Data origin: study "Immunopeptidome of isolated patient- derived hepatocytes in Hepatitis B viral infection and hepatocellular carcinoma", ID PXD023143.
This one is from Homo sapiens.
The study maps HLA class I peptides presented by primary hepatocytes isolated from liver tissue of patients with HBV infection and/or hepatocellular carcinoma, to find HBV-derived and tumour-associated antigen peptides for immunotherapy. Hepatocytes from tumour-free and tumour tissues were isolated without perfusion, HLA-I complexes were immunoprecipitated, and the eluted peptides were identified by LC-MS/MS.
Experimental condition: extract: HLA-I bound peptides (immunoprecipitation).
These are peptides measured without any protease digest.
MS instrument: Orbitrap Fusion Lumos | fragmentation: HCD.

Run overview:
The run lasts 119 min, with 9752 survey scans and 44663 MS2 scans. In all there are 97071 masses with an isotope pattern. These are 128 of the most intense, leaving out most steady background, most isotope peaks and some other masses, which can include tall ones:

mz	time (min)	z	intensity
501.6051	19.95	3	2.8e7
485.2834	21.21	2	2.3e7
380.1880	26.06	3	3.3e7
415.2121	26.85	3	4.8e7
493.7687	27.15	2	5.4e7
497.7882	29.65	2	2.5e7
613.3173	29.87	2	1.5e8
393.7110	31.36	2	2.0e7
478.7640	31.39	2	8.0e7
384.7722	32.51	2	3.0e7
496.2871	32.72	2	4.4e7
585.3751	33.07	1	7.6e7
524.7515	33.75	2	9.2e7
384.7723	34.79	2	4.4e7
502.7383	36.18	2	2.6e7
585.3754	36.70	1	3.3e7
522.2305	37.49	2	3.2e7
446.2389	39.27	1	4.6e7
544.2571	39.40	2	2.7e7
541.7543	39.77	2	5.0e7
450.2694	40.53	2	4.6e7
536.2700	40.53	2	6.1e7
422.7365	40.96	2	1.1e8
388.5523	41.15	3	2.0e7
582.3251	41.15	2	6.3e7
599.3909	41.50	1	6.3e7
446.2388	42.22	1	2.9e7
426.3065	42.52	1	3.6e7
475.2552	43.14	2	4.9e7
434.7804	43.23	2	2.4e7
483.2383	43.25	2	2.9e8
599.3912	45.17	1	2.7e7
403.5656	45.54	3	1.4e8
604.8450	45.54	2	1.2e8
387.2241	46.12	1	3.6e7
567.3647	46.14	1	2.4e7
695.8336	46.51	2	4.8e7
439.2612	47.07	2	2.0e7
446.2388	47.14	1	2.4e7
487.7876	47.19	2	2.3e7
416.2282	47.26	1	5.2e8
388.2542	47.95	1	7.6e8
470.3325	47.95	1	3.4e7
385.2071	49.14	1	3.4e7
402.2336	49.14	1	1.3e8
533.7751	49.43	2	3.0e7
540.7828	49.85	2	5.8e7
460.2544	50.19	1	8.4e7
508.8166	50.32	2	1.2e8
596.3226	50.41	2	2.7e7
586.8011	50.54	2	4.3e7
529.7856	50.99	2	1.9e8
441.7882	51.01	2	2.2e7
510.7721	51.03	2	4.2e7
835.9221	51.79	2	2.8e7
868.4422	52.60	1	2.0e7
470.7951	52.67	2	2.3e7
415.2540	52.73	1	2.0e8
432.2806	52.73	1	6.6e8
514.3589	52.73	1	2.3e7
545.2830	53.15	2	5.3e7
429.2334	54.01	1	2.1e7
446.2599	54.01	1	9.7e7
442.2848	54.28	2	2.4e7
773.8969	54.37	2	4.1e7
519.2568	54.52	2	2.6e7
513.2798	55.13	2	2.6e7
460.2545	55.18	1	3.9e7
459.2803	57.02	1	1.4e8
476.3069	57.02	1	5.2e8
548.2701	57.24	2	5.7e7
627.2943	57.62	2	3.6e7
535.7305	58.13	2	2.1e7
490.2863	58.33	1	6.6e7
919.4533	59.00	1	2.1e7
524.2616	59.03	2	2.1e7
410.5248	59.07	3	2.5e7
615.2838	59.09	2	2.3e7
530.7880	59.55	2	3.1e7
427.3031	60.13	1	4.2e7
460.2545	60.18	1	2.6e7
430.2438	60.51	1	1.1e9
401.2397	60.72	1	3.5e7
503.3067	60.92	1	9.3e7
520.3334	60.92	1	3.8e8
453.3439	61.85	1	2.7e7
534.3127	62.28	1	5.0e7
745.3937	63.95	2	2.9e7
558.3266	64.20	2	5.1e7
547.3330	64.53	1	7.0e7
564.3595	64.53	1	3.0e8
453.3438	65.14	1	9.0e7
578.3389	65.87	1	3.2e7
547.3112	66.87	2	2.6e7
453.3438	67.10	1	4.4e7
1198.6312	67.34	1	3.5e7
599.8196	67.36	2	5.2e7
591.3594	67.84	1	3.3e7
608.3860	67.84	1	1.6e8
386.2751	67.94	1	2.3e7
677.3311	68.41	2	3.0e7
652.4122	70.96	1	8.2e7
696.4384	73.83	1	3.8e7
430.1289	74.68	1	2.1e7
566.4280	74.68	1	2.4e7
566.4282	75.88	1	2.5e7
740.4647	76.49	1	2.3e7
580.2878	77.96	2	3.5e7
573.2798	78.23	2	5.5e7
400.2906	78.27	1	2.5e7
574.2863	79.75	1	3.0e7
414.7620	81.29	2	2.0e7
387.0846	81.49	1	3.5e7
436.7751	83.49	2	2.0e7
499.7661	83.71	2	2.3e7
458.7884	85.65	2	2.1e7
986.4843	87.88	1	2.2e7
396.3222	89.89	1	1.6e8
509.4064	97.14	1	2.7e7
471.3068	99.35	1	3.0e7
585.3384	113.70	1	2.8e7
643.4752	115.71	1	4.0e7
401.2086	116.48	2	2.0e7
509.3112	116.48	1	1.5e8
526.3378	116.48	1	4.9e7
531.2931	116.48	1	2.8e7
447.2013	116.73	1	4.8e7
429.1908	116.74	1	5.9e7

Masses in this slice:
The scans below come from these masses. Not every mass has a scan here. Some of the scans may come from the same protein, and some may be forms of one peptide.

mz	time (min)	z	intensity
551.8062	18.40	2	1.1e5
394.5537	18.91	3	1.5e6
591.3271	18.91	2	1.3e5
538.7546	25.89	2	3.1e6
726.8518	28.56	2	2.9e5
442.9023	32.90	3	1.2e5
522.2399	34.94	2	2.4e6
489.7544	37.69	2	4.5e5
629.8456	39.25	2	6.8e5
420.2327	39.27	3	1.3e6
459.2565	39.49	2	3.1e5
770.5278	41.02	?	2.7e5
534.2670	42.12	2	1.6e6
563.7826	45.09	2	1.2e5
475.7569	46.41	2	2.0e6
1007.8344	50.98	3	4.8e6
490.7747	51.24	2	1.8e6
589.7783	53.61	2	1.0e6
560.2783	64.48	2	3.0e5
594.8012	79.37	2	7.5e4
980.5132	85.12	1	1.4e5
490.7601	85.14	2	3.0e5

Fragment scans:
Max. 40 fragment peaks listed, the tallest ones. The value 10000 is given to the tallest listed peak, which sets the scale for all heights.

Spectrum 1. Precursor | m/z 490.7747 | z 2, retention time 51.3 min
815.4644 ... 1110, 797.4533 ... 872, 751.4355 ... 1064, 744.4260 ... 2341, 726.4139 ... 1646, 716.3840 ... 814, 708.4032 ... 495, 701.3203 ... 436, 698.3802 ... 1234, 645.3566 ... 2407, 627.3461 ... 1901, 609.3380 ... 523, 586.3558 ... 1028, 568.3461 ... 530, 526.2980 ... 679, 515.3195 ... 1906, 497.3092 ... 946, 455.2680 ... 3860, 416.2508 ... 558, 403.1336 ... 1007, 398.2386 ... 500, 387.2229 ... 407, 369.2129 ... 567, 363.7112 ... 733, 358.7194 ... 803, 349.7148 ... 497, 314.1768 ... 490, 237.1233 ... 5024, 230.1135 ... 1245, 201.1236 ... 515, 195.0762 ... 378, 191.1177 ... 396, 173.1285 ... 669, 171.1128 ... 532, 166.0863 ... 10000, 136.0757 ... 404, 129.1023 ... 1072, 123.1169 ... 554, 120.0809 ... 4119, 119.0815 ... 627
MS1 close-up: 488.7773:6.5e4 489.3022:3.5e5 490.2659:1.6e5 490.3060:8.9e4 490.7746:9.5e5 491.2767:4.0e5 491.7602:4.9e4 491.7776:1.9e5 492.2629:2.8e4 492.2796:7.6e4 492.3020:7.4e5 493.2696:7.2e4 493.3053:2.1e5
Peptide matches:
- TQKSVTVAF (99%)
Protein: DNA-binding protein SMUBP-2 (IGHMBP2, P38935)
What each peak is:
mz,ion
166.09,y1
237.12,y2
751.44,y7
230.11,b2
645.36,b6
744.43,b7
815.46,b8
526.30,b5-H2O
627.35,b6-H2O
314.18,b6-H2O 2+
726.41,b7-H2O
363.71,b7-H2O 2+
797.45,b8-H2O
171.11,internal VA
173.13,internal VT-CO
201.12,internal VT
387.22,internal SVTV
416.25,internal KSVT
120.08,imm. F

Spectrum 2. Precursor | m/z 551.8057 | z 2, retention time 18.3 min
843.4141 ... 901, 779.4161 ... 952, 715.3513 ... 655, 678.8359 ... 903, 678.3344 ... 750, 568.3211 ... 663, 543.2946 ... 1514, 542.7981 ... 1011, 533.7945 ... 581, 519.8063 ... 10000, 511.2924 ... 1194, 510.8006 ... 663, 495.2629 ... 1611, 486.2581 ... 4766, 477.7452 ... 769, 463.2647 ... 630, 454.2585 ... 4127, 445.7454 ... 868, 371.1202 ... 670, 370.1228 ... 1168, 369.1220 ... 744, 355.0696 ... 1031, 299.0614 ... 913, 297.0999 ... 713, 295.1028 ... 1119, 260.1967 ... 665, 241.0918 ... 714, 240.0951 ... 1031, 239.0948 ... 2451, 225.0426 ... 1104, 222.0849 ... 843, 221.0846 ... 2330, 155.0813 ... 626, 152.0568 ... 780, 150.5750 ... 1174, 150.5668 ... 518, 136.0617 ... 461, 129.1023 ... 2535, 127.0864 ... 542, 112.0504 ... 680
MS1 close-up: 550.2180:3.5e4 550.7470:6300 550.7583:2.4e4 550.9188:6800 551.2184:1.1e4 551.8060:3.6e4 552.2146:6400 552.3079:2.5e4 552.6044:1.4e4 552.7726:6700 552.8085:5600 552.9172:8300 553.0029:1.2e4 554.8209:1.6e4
Peptide matches:
- GPREKM[+15.9949]QKL (85%)
Protein: Sorting nexin-5 (SNX5, Q9Y5X3)
What each peak is:
mz,ion
260.20,y2
155.08,b2
568.32,b5
715.35,b6
843.41,b7
486.26,b8 2+
779.42,b7-CH4SO
477.75,b8-NH3 2+
127.09,a2
519.81,precursor-CH4SO 2+
542.80,precursor-H2O 2+
543.29,precursor-NH3 2+

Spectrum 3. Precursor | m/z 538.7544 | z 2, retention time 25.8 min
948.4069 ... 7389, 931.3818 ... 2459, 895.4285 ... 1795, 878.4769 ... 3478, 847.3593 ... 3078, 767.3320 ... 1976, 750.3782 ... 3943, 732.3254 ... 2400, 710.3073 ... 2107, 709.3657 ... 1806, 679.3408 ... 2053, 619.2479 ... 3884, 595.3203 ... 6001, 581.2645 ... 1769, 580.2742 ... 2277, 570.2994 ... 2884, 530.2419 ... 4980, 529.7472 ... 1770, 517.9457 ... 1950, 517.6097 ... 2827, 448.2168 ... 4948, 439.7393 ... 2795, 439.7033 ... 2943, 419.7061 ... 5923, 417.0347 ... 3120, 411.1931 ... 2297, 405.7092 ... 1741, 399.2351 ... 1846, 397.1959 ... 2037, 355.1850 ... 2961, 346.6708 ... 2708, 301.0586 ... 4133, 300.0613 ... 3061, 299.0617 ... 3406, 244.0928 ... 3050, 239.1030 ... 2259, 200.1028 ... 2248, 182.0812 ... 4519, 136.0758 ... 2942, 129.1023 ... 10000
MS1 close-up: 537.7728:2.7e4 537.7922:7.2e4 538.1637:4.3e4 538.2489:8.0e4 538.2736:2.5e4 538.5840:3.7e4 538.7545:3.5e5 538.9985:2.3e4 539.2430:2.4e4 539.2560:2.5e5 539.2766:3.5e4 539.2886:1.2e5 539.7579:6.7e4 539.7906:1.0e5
Peptide matches:
- KTDLHNEGY (99%)
Protein: Raftlin (RFTN1, Q14699)
What each peak is:
mz,ion
182.08,y1
239.10,y2
619.25,y5
732.33,y6
847.36,y7
948.41,y8
595.32,b5
709.37,b6
355.19,b6 2+
419.71,b7 2+
895.43,b8
448.22,b8 2+
931.38,y8-NH3
346.67,b6-NH3 2+
411.19,b7-NH3 2+
439.70,b8-NH3 2+
529.75,precursor-H2O 2+
530.24,precursor-NH3 2+
244.09,internal NE
136.08,imm. Y

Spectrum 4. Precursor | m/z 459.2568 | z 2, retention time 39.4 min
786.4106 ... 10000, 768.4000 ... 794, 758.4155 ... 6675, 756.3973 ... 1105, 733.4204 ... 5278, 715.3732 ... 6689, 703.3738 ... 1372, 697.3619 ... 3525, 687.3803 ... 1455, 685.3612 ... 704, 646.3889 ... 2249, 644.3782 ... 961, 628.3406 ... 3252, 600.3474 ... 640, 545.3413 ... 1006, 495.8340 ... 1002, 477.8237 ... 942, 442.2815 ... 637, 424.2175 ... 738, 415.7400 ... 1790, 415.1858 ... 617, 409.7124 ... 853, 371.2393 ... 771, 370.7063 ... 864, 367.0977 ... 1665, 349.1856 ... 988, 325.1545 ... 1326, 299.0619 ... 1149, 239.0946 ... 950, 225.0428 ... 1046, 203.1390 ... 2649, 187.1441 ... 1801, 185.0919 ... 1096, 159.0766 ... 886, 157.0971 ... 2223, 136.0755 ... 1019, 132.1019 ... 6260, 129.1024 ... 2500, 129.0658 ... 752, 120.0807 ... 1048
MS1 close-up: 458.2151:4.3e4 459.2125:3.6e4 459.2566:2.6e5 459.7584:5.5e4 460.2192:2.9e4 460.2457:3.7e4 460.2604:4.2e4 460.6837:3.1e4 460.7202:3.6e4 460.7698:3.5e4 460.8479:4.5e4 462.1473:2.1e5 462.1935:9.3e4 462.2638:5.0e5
Peptide matches:
- TLRAGESAL (98%)
Protein: Docking protein 2 (DOK2, O60496)
What each peak is:
mz,ion
132.10,y1
203.14,y2
703.37,y7
371.24,b3
442.28,b4
628.34,b6
715.37,b7
786.41,b8
685.36,y7-H2O
697.36,b7-H2O
349.19,b7-H2O 2+
768.40,b8-H2O
187.14,a2
600.35,a6
687.38,a7
758.42,a8
129.07,internal AG
159.08,internal SA

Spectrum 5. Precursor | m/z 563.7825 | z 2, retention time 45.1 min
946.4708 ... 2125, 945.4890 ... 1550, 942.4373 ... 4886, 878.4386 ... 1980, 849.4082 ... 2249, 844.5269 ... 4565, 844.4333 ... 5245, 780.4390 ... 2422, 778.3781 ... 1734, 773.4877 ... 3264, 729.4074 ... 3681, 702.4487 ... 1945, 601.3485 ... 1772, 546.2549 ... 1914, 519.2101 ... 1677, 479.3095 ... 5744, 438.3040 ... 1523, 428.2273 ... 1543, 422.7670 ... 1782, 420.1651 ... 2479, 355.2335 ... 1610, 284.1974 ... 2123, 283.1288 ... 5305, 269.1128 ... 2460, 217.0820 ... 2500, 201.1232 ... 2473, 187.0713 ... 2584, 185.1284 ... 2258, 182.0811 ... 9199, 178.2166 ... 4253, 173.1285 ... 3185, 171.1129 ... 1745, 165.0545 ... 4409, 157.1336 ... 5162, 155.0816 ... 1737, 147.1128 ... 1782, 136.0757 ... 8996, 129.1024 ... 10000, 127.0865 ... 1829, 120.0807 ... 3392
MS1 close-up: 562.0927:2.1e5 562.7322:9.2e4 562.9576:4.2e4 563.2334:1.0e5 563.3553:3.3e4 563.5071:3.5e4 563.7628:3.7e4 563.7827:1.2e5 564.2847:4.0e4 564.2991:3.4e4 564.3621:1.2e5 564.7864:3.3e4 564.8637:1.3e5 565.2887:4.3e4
Peptide matches:
- ALM[+15.9949]RLQDTY (99%)
Protein: Prolyl 4-hydroxylase subunit alpha-2 (P4HA2, O15460)
What each peak is:
mz,ion
182.08,y1
283.13,y2
942.44,y7
185.13,b2
601.35,b5
729.41,b6
844.43,b7
945.49,b8
778.38,y6-NH3
878.44,y7-CH4SO
780.44,b7-CH4SO
157.13,a2
136.08,imm. Y
Probably mixed in: GLLAAQKVISK/2 at m/z 564.36, with y1 147.11, b2 171.11, b3 284.20, b4 355.23, y6 702.45, y7 773.49, y8 844.53

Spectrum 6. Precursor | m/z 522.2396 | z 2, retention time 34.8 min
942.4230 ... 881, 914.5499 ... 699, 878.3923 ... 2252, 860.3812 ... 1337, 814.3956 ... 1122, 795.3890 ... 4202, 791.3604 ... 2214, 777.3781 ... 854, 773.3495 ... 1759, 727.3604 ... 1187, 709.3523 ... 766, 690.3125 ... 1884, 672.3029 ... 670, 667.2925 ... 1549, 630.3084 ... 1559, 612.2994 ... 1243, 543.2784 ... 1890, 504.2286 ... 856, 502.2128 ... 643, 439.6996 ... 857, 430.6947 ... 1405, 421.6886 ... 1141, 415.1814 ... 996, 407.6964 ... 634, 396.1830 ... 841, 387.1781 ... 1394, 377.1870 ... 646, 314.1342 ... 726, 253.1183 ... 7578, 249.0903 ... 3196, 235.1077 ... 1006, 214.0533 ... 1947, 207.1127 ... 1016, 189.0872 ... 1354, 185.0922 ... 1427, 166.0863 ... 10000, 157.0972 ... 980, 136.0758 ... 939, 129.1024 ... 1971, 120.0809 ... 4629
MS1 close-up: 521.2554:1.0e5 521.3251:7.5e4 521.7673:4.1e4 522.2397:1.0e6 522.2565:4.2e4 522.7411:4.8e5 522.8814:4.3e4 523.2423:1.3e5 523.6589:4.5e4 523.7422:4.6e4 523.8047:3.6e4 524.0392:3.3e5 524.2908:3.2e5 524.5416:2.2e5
Peptide matches:
- TM[+15.9949]KPSETSF (99%)
Protein: Alkylglycerol monooxygenase (AGMO, Q6ZNB7)
What each peak is:
mz,ion
166.09,y1
253.12,y2
667.29,y6
795.39,y7
942.42,y8
249.09,b2
377.19,b3
690.31,b6
791.36,b7
396.18,b7 2+
878.39,b8
439.70,b8 2+
235.11,y2-H2O
777.38,y7-H2O
185.09,b2-CH4SO
672.30,b6-H2O
727.36,b7-CH4SO
773.35,b7-H2O
387.18,b7-H2O 2+
814.40,b8-CH4SO
860.38,b8-H2O
430.69,b8-H2O 2+
189.09,internal TS
314.13,internal PSE
415.18,internal PSET
502.21,internal PSETS
120.08,imm. F

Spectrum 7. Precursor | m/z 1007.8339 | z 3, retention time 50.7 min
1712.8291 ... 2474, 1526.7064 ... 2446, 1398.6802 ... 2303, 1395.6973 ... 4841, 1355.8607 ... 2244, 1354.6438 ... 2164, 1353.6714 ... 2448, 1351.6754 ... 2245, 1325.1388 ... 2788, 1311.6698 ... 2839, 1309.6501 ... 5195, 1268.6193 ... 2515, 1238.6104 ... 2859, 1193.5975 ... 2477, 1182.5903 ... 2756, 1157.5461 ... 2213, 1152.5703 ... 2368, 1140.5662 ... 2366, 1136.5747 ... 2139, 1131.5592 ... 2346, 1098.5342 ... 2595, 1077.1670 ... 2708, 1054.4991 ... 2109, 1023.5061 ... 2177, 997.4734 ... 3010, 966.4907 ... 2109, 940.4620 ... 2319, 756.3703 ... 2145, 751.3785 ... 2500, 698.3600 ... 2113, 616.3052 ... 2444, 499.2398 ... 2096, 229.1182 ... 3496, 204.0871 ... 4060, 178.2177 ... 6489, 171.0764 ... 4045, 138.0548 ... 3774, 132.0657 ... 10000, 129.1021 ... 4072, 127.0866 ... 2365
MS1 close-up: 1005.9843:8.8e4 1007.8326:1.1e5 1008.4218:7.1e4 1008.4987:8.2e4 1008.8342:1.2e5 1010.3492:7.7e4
Peptide matches: unassigned

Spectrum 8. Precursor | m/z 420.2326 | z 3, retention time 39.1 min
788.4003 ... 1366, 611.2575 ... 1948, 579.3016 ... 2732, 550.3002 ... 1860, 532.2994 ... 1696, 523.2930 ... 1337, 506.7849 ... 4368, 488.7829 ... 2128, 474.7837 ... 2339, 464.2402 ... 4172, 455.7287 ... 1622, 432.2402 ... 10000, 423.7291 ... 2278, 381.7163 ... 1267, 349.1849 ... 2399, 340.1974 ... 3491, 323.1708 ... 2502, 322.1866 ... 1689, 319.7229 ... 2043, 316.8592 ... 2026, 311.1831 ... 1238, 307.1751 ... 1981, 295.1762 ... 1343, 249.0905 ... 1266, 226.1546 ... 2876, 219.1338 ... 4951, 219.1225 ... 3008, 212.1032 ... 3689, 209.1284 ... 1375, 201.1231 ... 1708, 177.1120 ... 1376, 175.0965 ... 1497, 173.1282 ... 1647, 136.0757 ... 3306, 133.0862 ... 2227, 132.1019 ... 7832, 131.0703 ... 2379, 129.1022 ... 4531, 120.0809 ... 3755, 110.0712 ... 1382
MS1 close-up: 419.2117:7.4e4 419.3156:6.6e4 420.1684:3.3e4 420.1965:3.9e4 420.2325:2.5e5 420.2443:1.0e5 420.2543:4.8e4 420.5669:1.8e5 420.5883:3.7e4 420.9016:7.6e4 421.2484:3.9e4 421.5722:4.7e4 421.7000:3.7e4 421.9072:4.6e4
Peptide matches:
- KPNPNKTM[+15.9949]ISL (99%)
Protein: Tyrosine aminotransferase (TAT, P17735)
What each peak is:
mz,ion
132.10,y1
219.13,y2
226.15,b2
340.20,b3
464.24,b8 2+
201.12,y2-H2O
209.13,b2-NH3
322.19,b3-H2O
323.17,b3-NH3
381.72,b7-H2O 2+
455.73,b8-NH3 2+

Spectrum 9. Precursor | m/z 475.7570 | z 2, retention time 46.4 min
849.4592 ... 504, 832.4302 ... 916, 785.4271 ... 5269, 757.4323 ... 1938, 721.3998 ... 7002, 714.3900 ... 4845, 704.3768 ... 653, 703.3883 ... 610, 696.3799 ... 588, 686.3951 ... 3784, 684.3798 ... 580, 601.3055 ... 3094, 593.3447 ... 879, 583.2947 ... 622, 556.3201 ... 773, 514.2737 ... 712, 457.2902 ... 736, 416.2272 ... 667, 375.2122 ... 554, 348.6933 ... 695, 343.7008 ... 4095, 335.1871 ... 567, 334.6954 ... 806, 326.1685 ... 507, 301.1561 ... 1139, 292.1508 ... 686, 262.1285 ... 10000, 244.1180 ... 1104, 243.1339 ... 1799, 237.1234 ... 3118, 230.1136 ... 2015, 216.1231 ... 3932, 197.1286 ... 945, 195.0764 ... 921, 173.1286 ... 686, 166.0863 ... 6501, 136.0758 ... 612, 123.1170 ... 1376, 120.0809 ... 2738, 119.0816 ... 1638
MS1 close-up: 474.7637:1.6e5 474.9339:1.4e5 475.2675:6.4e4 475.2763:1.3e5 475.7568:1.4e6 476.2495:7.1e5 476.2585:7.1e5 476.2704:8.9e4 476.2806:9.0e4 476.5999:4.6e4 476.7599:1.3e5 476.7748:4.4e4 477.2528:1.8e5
Peptide matches:
- TQQRSIAF (99%)
Protein: Arginine/serine-rich protein 1 (RSRP1, Q9BUV0)
What each peak is:
mz,ion
166.09,y1
237.12,y2
593.34,y5
721.40,y6
849.46,y7
230.11,b2
514.27,b4
601.31,b5
301.16,b5 2+
714.39,b6
785.43,b7
703.39,y6-H2O
704.38,y6-NH3
832.43,y7-NH3
416.23,y7-H2O 2+
583.29,b5-H2O
292.15,b5-H2O 2+
696.38,b6-H2O
348.69,b6-H2O 2+
686.40,a6
757.43,a7
120.08,imm. F

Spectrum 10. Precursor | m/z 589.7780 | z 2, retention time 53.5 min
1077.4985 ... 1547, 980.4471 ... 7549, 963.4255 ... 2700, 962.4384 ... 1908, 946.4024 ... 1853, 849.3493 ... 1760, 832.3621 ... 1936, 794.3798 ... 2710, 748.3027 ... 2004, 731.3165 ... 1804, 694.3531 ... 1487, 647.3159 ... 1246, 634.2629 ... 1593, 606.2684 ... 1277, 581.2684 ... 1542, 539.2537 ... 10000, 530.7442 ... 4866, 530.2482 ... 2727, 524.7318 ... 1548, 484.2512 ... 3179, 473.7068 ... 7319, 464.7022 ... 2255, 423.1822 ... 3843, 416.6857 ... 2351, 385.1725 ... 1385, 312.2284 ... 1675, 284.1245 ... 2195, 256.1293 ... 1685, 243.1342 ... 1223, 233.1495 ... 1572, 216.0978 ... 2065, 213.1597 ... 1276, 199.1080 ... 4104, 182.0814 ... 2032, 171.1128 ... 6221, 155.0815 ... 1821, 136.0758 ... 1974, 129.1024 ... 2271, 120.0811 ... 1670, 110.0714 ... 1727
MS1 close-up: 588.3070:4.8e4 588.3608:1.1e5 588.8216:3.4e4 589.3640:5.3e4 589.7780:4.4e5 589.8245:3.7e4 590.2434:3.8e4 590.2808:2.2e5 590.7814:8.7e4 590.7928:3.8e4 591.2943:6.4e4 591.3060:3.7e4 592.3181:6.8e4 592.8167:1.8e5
Peptide matches:
- TPGEFYHNTL (99%)
Protein: Tyrosine aminotransferase (TAT, P17735)
What each peak is:
mz,ion
233.15,y2
484.25,y4
647.32,y5
794.38,y6
980.45,y8
1077.50,y9
539.25,y9 2+
199.11,b2
256.13,b3
385.17,b4
832.36,b7
416.69,b7 2+
946.40,b8
473.71,b8 2+
962.44,y8-H2O
963.43,y8-NH3
530.25,y9-H2O 2+
530.74,y9-NH3 2+
464.70,b8-H2O 2+
171.11,a2
581.27,precursor-NH3 2+
155.08,internal PG
216.10,internal NT
284.12,internal PGE
731.32,internal PGEFYH
110.07,imm. H
120.08,imm. F
136.08,imm. Y

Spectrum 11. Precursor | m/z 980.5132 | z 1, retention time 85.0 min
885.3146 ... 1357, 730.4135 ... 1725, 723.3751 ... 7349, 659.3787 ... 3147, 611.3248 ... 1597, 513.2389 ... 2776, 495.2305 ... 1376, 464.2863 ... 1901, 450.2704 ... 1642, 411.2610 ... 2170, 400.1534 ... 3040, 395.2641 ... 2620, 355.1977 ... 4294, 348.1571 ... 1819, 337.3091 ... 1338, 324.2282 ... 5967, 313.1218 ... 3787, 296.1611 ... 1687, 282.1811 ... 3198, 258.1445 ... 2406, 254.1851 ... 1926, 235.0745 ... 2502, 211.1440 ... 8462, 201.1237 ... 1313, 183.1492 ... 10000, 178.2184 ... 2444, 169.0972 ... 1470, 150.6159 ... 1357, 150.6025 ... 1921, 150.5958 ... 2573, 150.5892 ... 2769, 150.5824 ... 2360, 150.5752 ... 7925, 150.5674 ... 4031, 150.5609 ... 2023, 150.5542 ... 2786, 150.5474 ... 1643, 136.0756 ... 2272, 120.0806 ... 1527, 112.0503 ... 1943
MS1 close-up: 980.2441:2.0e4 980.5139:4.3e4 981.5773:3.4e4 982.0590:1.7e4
Peptide matches:
- SVAPILSM[+15.9949]F (99%)
Protein: Solute carrier family 12 member 7 (SLC12A7, Q9Y666)
What each peak is:
mz,ion
313.12,y2
400.15,y3
513.24,y4
723.38,y6
258.14,b3
355.20,b4
495.23,y4-H2O
659.38,y6-CH4SO
730.41,y7-CH4SO
450.27,b5-H2O
282.18,internal API
324.23,internal PIL
348.16,internal LSM[+15.9949]
395.26,internal APIL
411.26,internal PILS
120.08,imm. F

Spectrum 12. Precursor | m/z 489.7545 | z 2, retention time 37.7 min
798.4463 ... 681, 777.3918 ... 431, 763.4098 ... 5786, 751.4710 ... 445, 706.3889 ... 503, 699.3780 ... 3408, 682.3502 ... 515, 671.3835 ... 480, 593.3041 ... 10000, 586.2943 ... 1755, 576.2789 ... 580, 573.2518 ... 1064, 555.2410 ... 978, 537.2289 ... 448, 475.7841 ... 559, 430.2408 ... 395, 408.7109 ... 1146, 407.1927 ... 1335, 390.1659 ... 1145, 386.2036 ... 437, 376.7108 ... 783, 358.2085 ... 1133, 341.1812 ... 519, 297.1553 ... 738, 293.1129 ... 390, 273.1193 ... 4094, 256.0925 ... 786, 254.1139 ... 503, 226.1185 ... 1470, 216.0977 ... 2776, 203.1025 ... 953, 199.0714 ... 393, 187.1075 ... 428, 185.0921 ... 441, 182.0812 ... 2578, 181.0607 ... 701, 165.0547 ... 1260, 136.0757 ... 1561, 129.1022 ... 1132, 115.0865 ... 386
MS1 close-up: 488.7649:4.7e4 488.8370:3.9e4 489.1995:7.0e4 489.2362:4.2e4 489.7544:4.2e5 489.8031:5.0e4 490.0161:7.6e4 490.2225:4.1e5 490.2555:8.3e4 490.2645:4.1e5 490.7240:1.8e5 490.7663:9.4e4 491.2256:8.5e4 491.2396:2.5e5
Peptide matches:
- SQGLPASRY (99%)
Protein: Nuclear receptor corepressor 1 (NCOR1, O75376)
What each peak is:
mz,ion
182.08,y1
593.30,y5
297.16,y5 2+
706.39,y6
763.41,y7
216.10,b2
273.12,b3
386.20,b4
576.28,y5-NH3
199.07,b2-NH3
256.09,b3-NH3
358.21,a4
136.08,imm. Y

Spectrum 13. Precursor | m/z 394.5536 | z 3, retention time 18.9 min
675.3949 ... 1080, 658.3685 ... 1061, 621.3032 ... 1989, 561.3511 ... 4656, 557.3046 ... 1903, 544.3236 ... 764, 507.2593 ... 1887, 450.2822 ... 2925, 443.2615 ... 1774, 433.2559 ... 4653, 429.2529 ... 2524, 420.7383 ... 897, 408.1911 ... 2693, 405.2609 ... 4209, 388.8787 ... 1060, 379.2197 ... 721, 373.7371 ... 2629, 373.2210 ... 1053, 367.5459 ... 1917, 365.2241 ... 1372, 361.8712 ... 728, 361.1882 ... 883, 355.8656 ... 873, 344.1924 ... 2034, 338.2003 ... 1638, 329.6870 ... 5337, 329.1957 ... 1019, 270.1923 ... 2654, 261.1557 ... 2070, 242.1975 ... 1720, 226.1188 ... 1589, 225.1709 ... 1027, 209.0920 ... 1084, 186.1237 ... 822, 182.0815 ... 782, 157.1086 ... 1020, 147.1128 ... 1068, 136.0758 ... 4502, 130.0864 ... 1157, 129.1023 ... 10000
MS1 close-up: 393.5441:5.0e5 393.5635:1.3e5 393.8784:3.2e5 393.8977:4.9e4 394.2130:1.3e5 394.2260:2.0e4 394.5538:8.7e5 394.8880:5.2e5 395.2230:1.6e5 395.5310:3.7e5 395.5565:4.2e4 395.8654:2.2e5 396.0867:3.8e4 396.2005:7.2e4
Peptide matches:
- RIYKNVM[+15.9949]NK (99%)
Protein: Fatty acid CoA ligase Acsl3 (ACSL3, O95573)
What each peak is:
mz,ion
147.11,y1
261.16,y2
408.19,y3
507.26,y4
621.30,y5
270.19,b2
433.26,b3
561.35,b4
675.39,b5
338.20,b5 2+
129.10,y1-H2O
130.09,y1-NH3
344.19,y3-CH4SO
443.26,y4-CH4SO
557.30,y5-CH4SO
544.32,b4-NH3
658.37,b5-NH3
329.20,b5-H2O 2+
329.69,b5-NH3 2+
379.22,b6-NH3 2+
242.20,a2
405.26,a3
373.22,precursor-CH4SO 3+
388.88,precursor-NH3 3+
136.08,imm. Y

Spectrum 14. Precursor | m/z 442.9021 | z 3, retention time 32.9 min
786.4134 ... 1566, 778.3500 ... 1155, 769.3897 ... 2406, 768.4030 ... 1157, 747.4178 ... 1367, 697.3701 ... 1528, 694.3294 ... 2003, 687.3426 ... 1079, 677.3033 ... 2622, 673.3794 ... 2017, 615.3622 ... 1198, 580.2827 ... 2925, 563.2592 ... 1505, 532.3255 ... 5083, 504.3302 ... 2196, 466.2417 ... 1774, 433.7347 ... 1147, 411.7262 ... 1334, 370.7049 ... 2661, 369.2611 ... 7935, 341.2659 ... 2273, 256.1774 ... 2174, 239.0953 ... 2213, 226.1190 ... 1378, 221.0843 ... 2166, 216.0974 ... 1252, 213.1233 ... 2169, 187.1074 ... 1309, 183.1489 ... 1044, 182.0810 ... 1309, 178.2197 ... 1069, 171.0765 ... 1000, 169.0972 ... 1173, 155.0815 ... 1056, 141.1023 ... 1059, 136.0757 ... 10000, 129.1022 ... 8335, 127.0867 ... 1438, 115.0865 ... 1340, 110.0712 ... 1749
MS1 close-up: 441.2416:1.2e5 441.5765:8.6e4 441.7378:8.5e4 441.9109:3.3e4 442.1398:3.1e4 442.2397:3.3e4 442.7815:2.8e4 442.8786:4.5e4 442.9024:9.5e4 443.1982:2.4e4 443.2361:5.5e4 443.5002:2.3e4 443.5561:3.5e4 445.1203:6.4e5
Peptide matches:
- RVIYTNNQRY (99%)
Protein: Plasmalemma vesicle-associated protein (PLVAP, Q9BX97)
What each peak is:
mz,ion
182.08,y1
466.24,y3
580.28,y4
694.33,y5
256.18,b2
369.26,b3
532.33,b4
747.42,b6
563.26,y4-NH3
677.30,y5-NH3
778.35,y6-NH3
615.36,b5-H2O
341.27,a3
504.33,a4
216.10,internal TN
136.08,imm. Y

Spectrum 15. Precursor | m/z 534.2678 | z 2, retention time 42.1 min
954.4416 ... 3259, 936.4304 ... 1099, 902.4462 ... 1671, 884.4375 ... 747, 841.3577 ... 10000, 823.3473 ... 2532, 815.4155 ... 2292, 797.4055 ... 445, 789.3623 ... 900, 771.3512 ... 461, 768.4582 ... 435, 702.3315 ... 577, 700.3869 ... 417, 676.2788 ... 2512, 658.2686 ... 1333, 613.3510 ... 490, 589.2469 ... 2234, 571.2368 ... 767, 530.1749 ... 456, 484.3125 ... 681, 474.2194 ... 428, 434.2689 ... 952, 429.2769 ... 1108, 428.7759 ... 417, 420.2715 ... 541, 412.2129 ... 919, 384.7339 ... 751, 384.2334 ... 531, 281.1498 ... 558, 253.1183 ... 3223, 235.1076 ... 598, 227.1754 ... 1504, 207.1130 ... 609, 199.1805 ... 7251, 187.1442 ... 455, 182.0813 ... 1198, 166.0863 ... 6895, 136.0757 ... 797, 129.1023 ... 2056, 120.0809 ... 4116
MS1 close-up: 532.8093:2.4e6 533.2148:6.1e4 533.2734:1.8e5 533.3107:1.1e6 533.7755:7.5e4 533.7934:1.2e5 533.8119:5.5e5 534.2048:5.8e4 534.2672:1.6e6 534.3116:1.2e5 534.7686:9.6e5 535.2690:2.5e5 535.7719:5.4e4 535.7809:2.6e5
Peptide matches:
- IIKEESDSF (99%)
Protein: Remodeling and spacing factor 1 (RSF1, Q96T23)
What each peak is:
mz,ion
166.09,y1
253.12,y2
841.36,y7
954.44,y8
227.18,b2
484.31,b4
613.35,b5
700.39,b6
815.42,b7
902.45,b8
235.11,y2-H2O
823.35,y7-H2O
936.43,y8-H2O
797.41,b7-H2O
884.44,b8-H2O
199.18,a2
474.22,internal KEES
120.08,imm. F

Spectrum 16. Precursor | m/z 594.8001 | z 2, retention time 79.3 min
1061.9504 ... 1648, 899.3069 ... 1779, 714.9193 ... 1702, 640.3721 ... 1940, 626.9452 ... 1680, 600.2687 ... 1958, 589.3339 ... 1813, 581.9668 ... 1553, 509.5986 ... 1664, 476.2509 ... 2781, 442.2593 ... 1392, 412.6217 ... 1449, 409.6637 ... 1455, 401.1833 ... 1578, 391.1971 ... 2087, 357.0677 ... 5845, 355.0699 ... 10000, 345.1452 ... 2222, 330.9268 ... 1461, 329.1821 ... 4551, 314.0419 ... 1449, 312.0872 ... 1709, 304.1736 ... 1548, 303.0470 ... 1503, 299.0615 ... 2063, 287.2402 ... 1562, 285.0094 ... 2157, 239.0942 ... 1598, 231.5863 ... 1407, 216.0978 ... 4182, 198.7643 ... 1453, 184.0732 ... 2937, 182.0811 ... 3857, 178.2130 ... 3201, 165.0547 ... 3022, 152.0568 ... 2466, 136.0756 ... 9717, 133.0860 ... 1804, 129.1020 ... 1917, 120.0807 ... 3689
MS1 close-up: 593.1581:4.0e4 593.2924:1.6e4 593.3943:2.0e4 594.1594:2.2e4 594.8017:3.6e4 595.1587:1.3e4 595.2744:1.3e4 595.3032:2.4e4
Peptide matches:
- SQIFIGPTYY (99%)
Protein: DNA-directed RNA polymerase II subunit RPB2 (POLR2B, P30876)
What each peak is:
mz,ion
182.08,y1
345.15,y2
600.27,y5
216.10,b2
329.18,b3
476.25,b4
589.33,b5
120.08,imm. F
136.08,imm. Y

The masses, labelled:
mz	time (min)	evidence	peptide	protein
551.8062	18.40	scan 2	GPREKM[+15.9949]QKL	SNX5
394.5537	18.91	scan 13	RIYKNVM[+15.9949]NK	ACSL3
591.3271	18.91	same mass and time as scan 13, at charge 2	RIYKNVM[+15.9949]NK	ACSL3
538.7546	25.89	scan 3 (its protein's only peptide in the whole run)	KTDLHNEGY	RFTN1 (rests on one peptide)
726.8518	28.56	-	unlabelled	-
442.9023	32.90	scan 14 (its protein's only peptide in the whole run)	RVIYTNNQRY	PLVAP (rests on one peptide)
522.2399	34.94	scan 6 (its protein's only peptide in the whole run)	TM[+15.9949]KPSETSF	AGMO (rests on one peptide)
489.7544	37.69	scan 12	SQGLPASRY	NCOR1
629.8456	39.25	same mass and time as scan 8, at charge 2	KPNPNKTM[+15.9949]ISL	TAT
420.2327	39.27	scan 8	KPNPNKTM[+15.9949]ISL	TAT
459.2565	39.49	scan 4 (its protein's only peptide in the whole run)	TLRAGESAL	DOK2 (rests on one peptide)
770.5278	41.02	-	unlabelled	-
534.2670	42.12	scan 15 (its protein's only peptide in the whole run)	IIKEESDSF	RSF1 (rests on one peptide)
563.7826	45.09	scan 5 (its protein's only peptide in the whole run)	ALM[+15.9949]RLQDTY	P4HA2 (rests on one peptide)
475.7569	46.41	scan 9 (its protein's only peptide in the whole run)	TQQRSIAF	RSRP1 (rests on one peptide)
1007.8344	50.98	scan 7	unlabelled	-
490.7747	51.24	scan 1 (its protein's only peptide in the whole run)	TQKSVTVAF	IGHMBP2 (rests on one peptide)
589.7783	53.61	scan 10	TPGEFYHNTL	TAT
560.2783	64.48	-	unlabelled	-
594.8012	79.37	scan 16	SQIFIGPTYY	POLR2B
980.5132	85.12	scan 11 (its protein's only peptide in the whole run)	SVAPILSM[+15.9949]F	SLC12A7 (rests on one peptide)
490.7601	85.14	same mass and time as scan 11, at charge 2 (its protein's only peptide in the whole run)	SVAPILSM[+15.9949]F	SLC12A7 (rests on one peptide)

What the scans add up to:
- Scans 8 and 10: 2 peptides of Tyrosine aminotransferase (TAT, P17735). These scans cover residues 66-76 and 334-343 of its 454 residues.